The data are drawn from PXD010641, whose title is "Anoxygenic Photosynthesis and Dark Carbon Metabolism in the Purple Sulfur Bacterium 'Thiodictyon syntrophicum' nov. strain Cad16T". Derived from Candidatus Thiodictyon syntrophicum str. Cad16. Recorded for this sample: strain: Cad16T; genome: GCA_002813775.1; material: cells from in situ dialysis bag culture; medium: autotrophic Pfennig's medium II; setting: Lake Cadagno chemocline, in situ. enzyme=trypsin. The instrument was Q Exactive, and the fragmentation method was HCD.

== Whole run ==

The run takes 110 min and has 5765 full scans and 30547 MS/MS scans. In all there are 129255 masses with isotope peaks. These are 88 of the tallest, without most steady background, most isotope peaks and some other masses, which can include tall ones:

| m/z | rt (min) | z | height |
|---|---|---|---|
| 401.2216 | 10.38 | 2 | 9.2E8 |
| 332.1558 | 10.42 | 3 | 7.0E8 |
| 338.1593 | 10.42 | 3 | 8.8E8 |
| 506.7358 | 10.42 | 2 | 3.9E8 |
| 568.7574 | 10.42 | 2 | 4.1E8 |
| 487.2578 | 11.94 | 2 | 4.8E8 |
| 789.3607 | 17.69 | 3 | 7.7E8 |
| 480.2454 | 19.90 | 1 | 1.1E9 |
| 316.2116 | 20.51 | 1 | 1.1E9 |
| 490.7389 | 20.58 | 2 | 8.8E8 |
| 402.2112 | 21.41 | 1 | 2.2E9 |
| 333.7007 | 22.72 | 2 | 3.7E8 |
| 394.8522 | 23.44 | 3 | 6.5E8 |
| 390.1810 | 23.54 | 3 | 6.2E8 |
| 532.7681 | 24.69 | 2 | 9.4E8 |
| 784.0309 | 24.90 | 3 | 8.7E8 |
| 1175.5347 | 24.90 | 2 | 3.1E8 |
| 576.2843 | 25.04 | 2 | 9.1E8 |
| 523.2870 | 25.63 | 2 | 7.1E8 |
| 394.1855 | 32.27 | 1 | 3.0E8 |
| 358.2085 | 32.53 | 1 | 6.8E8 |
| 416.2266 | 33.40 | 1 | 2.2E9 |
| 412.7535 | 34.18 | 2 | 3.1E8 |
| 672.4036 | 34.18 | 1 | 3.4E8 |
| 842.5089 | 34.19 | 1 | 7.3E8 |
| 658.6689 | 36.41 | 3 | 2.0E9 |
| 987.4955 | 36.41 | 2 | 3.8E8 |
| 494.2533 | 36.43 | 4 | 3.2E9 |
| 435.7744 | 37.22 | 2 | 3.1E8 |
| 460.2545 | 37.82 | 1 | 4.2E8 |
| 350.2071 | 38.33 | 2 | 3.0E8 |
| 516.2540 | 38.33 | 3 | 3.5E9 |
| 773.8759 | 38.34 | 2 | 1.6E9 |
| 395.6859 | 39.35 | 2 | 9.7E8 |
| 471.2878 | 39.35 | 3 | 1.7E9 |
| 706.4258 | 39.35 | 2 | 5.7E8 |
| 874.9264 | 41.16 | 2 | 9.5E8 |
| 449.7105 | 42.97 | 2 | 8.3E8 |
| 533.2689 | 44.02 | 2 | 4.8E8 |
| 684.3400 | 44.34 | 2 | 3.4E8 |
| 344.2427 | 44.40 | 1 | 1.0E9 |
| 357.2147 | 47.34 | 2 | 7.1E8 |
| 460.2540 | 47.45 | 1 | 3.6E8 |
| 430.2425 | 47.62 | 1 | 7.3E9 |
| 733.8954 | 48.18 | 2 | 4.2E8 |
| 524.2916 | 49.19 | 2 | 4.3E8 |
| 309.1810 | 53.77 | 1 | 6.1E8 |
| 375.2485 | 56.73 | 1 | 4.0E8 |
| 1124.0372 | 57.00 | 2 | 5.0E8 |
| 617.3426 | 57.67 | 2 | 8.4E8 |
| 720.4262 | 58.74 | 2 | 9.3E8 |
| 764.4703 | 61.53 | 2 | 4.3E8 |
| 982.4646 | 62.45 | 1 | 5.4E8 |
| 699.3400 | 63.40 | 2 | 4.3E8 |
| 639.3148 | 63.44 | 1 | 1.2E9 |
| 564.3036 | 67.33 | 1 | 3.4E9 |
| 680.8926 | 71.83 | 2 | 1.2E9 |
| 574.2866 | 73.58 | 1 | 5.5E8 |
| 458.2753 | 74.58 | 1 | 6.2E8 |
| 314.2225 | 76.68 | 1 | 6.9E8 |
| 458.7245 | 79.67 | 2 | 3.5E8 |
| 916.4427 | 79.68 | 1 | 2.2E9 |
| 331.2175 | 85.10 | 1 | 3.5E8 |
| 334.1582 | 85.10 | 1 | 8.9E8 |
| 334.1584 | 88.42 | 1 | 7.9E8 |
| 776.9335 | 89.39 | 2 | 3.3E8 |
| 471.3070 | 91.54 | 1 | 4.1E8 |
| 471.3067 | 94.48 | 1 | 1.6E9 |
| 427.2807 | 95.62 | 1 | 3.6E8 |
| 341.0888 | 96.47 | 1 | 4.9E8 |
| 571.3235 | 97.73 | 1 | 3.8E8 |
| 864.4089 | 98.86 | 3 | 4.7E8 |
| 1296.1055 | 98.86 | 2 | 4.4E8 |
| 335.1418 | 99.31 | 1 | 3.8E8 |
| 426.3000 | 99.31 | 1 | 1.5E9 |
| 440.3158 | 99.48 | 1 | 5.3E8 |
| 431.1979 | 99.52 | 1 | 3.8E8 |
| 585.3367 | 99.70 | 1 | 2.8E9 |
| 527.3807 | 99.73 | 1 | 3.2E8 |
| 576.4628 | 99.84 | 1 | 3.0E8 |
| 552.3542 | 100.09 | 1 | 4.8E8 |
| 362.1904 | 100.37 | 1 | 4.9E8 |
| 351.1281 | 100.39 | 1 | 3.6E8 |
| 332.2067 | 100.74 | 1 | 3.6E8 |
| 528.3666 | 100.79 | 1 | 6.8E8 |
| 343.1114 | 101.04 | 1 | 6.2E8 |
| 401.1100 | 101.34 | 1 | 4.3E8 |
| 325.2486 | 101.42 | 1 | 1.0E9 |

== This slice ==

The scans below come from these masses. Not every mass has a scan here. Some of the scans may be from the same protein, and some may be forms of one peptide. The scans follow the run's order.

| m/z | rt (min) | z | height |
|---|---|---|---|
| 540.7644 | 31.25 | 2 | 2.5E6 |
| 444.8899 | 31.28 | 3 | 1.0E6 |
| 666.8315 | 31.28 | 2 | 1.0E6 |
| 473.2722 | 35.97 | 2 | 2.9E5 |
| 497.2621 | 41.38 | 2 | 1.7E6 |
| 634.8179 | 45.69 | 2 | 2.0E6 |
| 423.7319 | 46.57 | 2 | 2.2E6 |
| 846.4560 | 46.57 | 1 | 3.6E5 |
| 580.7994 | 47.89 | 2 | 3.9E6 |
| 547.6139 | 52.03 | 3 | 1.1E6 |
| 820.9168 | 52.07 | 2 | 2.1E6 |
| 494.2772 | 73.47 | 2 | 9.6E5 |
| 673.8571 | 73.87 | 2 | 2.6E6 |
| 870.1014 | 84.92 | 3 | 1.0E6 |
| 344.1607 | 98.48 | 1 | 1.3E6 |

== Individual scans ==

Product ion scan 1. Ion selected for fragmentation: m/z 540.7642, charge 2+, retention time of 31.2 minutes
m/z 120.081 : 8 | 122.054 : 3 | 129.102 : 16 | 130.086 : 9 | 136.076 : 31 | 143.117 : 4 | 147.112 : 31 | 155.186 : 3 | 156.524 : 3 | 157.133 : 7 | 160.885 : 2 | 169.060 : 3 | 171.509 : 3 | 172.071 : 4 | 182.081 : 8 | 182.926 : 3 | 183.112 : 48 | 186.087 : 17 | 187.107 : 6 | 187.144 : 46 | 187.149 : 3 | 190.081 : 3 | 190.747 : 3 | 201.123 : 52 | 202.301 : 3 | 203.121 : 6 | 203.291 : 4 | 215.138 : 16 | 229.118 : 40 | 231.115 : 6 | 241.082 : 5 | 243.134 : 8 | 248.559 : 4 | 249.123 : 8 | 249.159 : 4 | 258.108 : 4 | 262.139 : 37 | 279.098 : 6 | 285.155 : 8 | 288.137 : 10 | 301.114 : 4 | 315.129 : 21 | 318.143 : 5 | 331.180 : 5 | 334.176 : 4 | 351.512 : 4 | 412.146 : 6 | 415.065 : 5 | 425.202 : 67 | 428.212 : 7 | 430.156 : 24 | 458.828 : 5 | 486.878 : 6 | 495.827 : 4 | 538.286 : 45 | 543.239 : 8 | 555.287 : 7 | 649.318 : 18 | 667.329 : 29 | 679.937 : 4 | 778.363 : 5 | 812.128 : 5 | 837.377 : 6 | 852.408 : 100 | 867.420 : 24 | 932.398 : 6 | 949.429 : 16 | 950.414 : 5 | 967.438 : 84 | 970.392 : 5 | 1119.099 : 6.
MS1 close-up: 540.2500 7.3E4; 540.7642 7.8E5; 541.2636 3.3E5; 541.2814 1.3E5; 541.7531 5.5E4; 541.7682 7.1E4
Plausible peptides:
- LDGQEIYDK (firm)
Protein: Phosphate ABC transporter ATP-binding protein (THSYN_05745, A0A2K8U4J4, Candidatus Thiodictyon)
Ion assignments: 129.102 is y1-H2O, 130.086 is y1-NH3, 136.076 is Y immonium, 147.112 is y1, 186.087 is int GQ, 201.123 is a2, 215.138 is int EI-CO, 229.118 is b2, 243.134 is int EI, 258.108 is int QE, 262.139 is y2, 279.098 is int YD, 301.114 is int DGQ, 315.129 is int GQE, 425.202 is y3, 428.212 is int GQEI, 430.156 is int DGQE, 538.286 is y4, 543.239 is b5, 649.318 is y5-H2O, 667.329 is y5, 778.363 is y6-NH3, 852.408 is y7, 949.429 is y8-H2O, 950.414 is y8-NH3, 967.438 is y8

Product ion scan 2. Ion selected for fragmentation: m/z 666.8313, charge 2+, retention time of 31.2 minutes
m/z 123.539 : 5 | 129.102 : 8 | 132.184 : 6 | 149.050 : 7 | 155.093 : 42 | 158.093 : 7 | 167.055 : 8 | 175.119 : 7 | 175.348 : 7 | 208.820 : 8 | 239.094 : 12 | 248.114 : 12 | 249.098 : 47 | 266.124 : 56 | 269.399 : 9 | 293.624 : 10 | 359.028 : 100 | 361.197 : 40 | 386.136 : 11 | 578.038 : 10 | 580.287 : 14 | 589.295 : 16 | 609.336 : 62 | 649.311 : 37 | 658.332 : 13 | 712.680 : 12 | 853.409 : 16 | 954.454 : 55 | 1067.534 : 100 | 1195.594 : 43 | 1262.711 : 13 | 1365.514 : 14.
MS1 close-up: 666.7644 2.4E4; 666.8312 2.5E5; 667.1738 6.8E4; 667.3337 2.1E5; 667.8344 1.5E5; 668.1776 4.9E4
Plausible peptides:
- HQLTEDYITGR (firm)
Protein: Phosphate ABC transporter ATP-binding protein (THSYN_05745, A0A2K8U4J4, Candidatus Thiodictyon)
Ion assignments: 158.093 is y1-NH3, 175.119 is y1, 248.114 is b2-H2O, 249.098 is b2-NH3, 266.124 is b2, 361.197 is b3-H2O, 589.295 is y10-H2O²⁺, 609.336 is y5, 853.409 is y7, 954.454 is y8, 1067.534 is y9, 1195.594 is y10

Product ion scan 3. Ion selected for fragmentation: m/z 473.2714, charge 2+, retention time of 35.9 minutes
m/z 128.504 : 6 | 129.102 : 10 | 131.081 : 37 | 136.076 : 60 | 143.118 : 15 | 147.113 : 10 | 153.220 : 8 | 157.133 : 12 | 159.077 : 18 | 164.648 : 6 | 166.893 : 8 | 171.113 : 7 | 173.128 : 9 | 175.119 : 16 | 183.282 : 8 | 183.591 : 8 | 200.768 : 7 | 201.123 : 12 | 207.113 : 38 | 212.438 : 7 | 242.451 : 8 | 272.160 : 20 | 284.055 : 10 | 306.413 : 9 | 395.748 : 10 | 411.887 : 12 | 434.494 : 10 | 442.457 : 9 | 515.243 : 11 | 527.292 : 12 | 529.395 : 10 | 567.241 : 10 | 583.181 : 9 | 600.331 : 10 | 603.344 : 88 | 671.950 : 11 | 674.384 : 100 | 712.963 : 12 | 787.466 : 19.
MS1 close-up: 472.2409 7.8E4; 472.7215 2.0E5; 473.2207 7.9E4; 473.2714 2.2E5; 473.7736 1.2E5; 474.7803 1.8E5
Plausible peptides:
- SALASEIVR (firm)
Protein: Phosphate ABC transporter ATP-binding protein (THSYN_05745, A0A2K8U4J4, Candidatus Thiodictyon)
Ion assignments: 131.081 is a2, 159.077 is b2, 175.119 is y1, 272.160 is b3, 603.344 is y5, 674.384 is y6, 787.466 is y7

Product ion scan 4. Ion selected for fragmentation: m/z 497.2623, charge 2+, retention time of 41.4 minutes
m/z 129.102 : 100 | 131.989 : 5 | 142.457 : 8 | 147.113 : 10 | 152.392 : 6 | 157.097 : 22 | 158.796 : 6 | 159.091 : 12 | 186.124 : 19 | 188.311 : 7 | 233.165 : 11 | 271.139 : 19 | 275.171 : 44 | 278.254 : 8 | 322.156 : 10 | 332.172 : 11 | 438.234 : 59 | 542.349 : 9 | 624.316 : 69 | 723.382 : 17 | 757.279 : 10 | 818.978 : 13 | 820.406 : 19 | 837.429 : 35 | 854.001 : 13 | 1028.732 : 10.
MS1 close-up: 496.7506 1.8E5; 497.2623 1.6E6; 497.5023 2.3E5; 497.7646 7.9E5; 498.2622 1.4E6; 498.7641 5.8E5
Plausible peptides:
- GVNVWYGAK (firm)
Protein: Phosphate ABC transporter ATP-binding protein (THSYN_05745, A0A2K8U4J4, Candidatus Thiodictyon)
Ion assignments: 129.102 is a2, 147.113 is y1, 157.097 is b2, 159.091 is W immonium, 271.139 is b3, 275.171 is y3, 438.234 is y4, 624.316 is y5, 723.382 is y6, 820.406 is y7-NH3, 837.429 is y7

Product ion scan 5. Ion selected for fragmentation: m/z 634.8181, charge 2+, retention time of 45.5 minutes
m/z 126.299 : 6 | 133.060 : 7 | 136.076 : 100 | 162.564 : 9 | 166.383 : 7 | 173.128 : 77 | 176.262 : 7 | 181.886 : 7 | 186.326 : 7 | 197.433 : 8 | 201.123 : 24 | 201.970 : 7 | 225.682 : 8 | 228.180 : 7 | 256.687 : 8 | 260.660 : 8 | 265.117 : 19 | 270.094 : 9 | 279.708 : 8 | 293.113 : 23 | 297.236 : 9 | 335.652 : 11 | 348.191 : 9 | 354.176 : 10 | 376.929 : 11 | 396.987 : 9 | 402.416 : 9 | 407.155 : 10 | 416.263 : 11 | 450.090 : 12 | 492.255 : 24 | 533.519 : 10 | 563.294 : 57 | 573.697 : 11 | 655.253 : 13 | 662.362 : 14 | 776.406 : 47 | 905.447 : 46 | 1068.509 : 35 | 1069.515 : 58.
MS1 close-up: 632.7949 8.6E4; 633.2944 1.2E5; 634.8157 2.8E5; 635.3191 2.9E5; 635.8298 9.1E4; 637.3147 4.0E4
Plausible peptides:
- SIYENVAYGPR (firm)
Protein: Phosphate ABC transporter ATP-binding protein (THSYN_05745, A0A2K8U4J4, Candidatus Thiodictyon)
Ion assignments: 136.076 is Y immonium, 173.128 is a2, 201.123 is b2, 265.117 is int YE-CO, 293.113 is int YE, 407.155 is int YEN, 492.255 is y4, 563.294 is y5, 662.362 is y6, 776.406 is y7, 905.447 is y8, 1068.509 is y9

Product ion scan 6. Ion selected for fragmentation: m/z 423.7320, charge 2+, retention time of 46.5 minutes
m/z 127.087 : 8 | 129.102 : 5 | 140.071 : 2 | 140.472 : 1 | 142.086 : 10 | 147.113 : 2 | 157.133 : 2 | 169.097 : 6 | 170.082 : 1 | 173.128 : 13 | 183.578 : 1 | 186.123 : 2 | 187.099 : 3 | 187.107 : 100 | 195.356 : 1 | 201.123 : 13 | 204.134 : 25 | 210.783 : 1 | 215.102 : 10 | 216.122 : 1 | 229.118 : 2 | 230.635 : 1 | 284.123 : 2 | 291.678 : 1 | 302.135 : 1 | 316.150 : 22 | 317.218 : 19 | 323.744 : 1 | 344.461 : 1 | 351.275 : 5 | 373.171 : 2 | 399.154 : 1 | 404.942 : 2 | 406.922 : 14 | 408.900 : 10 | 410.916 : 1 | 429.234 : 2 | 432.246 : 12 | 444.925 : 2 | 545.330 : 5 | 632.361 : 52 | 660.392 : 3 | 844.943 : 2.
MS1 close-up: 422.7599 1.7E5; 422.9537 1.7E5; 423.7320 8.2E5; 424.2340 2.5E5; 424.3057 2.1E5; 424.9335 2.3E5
Plausible peptides:
- DVSLDIGK (firm)
Protein: Phosphate ABC transporter ATP-binding protein (THSYN_05745, A0A2K8U4J4, Candidatus Thiodictyon)
Ion assignments: 129.102 is y1-H2O, 147.113 is y1, 173.128 is int SL-CO, 186.123 is y2-H2O, 187.107 is a2, 201.123 is int SL, 204.134 is y2, 215.102 is b2, 229.118 is int LD, 284.123 is b3-H2O, 302.135 is b3, 316.150 is int SLD, 317.218 is y3, 429.234 is int SLDI, 432.246 is y4, 545.330 is y5, 632.361 is y6

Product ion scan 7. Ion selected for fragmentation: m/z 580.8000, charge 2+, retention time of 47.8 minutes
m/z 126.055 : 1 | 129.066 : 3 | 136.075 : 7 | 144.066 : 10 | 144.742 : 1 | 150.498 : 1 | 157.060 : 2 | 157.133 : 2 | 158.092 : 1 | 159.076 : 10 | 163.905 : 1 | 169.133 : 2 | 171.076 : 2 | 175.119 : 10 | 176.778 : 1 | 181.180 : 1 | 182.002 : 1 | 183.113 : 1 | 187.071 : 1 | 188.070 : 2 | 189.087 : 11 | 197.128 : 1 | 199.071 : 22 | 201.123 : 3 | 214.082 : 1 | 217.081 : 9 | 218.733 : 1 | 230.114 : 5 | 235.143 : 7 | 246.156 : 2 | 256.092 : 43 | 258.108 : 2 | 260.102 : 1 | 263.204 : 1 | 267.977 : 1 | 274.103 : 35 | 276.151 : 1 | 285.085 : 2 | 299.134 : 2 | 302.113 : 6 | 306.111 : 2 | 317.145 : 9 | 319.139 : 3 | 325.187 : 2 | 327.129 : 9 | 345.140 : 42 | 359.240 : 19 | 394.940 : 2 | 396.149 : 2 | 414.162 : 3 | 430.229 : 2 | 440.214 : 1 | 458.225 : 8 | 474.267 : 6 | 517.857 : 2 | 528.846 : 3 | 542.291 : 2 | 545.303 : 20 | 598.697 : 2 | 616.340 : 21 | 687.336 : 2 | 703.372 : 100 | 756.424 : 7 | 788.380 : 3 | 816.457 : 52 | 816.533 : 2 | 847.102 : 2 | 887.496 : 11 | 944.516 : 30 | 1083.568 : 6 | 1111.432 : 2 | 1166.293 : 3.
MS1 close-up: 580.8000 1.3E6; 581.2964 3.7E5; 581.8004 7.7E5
Plausible peptides:
- DTGAISAADLAR (firm)
Protein: Phosphate ABC transporter ATP-binding protein (THSYN_05745, A0A2K8U4J4, Candidatus Thiodictyon)
Ion assignments: 129.066 is int GA, 158.092 is y1-NH3, 159.076 is int TG, 175.119 is y1, 183.113 is int IS-H2O, 187.071 is int AD, 189.087 is a2, 199.071 is b2-H2O, 201.123 is int IS, 217.081 is b2, 230.114 is int TGA, 246.156 is y2, 256.092 is b3-H2O, 258.108 is int AAD, 274.103 is b3, 317.145 is a4, 327.129 is b4-H2O, 345.140 is b4, 359.240 is y3, 430.229 is a5, 440.214 is b5-H2O, 458.225 is b5, 474.267 is y4, 545.303 is y5, 616.340 is y6, 687.336 is b8, 703.372 is y7, 816.457 is y8, 887.496 is y9, 944.516 is y10

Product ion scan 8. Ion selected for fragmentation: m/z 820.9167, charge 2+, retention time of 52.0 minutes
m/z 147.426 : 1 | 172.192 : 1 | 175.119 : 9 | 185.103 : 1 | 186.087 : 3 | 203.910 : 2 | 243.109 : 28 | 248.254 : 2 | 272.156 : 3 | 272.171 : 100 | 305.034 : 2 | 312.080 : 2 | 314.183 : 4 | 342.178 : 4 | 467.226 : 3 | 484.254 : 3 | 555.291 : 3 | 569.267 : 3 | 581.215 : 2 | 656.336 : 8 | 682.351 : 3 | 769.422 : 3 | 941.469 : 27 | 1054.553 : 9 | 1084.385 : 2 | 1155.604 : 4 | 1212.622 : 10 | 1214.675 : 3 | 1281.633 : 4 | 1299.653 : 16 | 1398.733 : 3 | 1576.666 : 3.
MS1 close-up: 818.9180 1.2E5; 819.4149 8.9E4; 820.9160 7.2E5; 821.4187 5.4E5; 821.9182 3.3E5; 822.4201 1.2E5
Plausible peptides:
- GGQVSGTIGDITAPDPR (firm)
Protein: Phosphate ABC transporter ATP-binding protein (THSYN_05745, A0A2K8U4J4, Candidatus Thiodictyon)
Ion assignments: 175.119 is y1, 186.087 is int GQ, 243.109 is b3, 272.171 is y2, 314.183 is a4, 342.178 is b4, 467.226 is y4-NH3, 484.254 is y4, 555.291 is y5, 569.267 is b7-H2O, 656.336 is y6, 682.351 is b8-H2O, 769.422 is y7, 941.469 is y9, 1054.553 is y10, 1155.604 is y11, 1212.622 is y12, 1281.633 is y13-H2O, 1299.653 is y13, 1398.733 is y14

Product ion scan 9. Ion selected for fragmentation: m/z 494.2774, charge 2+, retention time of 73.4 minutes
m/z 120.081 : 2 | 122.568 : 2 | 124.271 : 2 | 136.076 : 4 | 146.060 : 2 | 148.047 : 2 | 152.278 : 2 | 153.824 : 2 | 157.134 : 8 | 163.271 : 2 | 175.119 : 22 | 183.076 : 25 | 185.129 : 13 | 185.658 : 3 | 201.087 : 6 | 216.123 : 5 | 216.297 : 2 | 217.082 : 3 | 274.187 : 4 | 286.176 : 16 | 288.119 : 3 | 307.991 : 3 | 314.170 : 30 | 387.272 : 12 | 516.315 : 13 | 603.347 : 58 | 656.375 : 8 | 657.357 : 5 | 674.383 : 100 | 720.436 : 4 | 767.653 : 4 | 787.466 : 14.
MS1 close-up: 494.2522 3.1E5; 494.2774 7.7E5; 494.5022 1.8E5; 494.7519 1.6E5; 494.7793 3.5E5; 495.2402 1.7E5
Compared with scan 3, this peptide measures about 42.01 Da heavier. Shared peaks include scan 3's y1, y5, y6 and y7. Shifted by that mass: scan 3's b2 to 201.087, b3 to 314.170.
Plausible peptides:
- [Acetyl]-SALASEIVR (firm)
Protein: Phosphate ABC transporter ATP-binding protein (THSYN_05745, A0A2K8U4J4, Candidatus Thiodictyon)
Ion assignments: 157.134 is int AL-CO, 175.119 is y1, 183.076 is b2-H2O, 185.129 is int AL, 201.087 is b2, 217.082 is int SE, 274.187 is y2, 286.176 is a3, 288.119 is int ASE, 314.170 is b3, 387.272 is y3, 516.315 is y4, 603.347 is y5, 656.375 is y6-H2O, 657.357 is y6-NH3, 674.383 is y6, 787.466 is y7

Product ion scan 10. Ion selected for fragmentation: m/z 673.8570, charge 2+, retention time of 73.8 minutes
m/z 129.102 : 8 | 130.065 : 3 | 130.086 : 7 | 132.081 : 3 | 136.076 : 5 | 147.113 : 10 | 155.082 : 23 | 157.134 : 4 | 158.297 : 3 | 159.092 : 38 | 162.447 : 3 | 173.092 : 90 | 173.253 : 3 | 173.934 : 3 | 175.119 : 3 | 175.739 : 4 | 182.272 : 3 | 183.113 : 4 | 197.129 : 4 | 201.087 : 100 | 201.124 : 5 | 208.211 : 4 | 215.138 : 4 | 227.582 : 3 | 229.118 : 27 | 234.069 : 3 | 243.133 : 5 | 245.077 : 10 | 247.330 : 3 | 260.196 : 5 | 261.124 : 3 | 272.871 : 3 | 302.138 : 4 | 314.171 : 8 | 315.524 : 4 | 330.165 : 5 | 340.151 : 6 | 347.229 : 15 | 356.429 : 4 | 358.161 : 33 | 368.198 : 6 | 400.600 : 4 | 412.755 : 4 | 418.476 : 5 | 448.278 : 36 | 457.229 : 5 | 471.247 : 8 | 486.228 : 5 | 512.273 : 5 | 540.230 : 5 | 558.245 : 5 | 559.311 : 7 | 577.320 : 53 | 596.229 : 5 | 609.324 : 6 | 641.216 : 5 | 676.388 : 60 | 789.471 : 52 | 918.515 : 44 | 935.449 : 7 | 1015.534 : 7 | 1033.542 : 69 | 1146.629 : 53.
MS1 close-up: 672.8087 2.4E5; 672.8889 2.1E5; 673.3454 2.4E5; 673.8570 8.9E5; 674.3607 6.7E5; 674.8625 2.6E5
Plausible peptides:
- AELDELVETSLK (firm)
Protein: Phosphate ABC transporter ATP-binding protein (THSYN_05745, A0A2K8U4J4, Candidatus Thiodictyon)
Ion assignments: 129.102 is y1-H2O, 130.086 is y1-NH3, 147.113 is y1, 173.092 is a2, 183.113 is int SL-H2O, 201.087 is b2, 201.124 is int SL, 215.138 is int EL-CO, 229.118 is int LD, 243.133 is int EL, 245.077 is int DE, 260.196 is y2, 314.171 is b3, 330.165 is int VET, 340.151 is int ELD-H2O, 347.229 is y3, 358.161 is int ELD, 448.278 is y4, 457.229 is int DELV, 471.247 is int LDEL, 540.230 is b5-H2O, 558.245 is b5, 559.311 is y5-H2O, 577.320 is y5, 676.388 is y6, 789.471 is y7, 918.515 is y8, 1015.534 is y9-H2O, 1033.542 is y9, 1146.629 is y10

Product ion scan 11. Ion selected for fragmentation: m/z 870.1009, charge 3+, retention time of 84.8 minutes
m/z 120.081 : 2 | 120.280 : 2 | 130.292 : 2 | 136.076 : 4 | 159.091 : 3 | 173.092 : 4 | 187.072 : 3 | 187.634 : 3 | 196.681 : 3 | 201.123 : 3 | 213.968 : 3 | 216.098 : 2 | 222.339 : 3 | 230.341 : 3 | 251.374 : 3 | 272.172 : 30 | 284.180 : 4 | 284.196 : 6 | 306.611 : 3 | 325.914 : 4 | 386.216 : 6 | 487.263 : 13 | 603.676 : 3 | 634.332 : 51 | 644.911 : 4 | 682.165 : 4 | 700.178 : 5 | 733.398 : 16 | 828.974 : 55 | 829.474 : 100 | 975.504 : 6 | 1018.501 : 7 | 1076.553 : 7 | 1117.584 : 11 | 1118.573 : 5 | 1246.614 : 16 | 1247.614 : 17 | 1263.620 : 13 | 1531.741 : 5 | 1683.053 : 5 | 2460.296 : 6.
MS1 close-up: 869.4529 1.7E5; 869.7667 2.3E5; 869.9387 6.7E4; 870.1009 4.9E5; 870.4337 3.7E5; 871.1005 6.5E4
Plausible peptides:
- TAYFHLGDLVEVGETNQVFTNPR isolated at M+1 (firm)
Protein: Phosphate ABC transporter ATP-binding protein (THSYN_05745, A0A2K8U4J4, Candidatus Thiodictyon)
Ion assignments: 120.081 is F immonium, 136.076 is Y immonium, 173.092 is b2, 187.072 is int GE, 216.098 is int TN, 272.172 is y2, 386.216 is y3, 487.263 is y4, 634.332 is y5, 733.398 is y6, 975.504 is y8, 1018.501 is b9, 1076.553 is y9, 1246.614 is b11, 1247.614 is b11 isotope, 1531.741 is b14

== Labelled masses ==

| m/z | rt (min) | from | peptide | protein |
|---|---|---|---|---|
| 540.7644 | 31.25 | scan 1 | LDGQEIYDK | Phosphate ABC transporter ATP-binding protein (A0A2K8U4J4) |
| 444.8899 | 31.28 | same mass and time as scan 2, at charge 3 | HQLTEDYITGR | Phosphate ABC transporter ATP-binding protein (A0A2K8U4J4) |
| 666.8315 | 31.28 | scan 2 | HQLTEDYITGR | Phosphate ABC transporter ATP-binding protein (A0A2K8U4J4) |
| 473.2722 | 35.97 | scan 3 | SALASEIVR | Phosphate ABC transporter ATP-binding protein (A0A2K8U4J4) |
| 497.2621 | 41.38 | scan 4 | GVNVWYGAK | Phosphate ABC transporter ATP-binding protein (A0A2K8U4J4) |
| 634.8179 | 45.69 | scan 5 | SIYENVAYGPR | Phosphate ABC transporter ATP-binding protein (A0A2K8U4J4) |
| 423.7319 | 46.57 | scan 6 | DVSLDIGK | Phosphate ABC transporter ATP-binding protein (A0A2K8U4J4) |
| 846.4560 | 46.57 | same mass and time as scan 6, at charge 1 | DVSLDIGK | Phosphate ABC transporter ATP-binding protein (A0A2K8U4J4) |
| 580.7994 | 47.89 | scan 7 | DTGAISAADLAR | Phosphate ABC transporter ATP-binding protein (A0A2K8U4J4) |
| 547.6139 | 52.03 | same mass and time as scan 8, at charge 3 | GGQVSGTIGDITAPDPR | Phosphate ABC transporter ATP-binding protein (A0A2K8U4J4) |
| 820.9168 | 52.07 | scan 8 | GGQVSGTIGDITAPDPR | Phosphate ABC transporter ATP-binding protein (A0A2K8U4J4) |
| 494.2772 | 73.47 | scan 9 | [Acetyl]-SALASEIVR | Phosphate ABC transporter ATP-binding protein (A0A2K8U4J4) |
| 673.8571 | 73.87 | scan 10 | AELDELVETSLK | Phosphate ABC transporter ATP-binding protein (A0A2K8U4J4) |
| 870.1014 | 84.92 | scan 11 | TAYFHLGDLVEVGETNQVFTNPR isolated at M+1 | Phosphate ABC transporter ATP-binding protein (A0A2K8U4J4) |
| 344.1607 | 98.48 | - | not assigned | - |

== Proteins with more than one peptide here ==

- Scans 1, 2, 3, 4, 5, 6, 7, 8, 9, 10 and 11: 10 peptides of Phosphate ABC transporter ATP-binding protein (THSYN_05745, A0A2K8U4J4, Candidatus Thiodictyon). These scans cover residues 2-39, 44-52, 57-64, 103-111, 135-145, 154-165 and 252-285 of its 287 residues.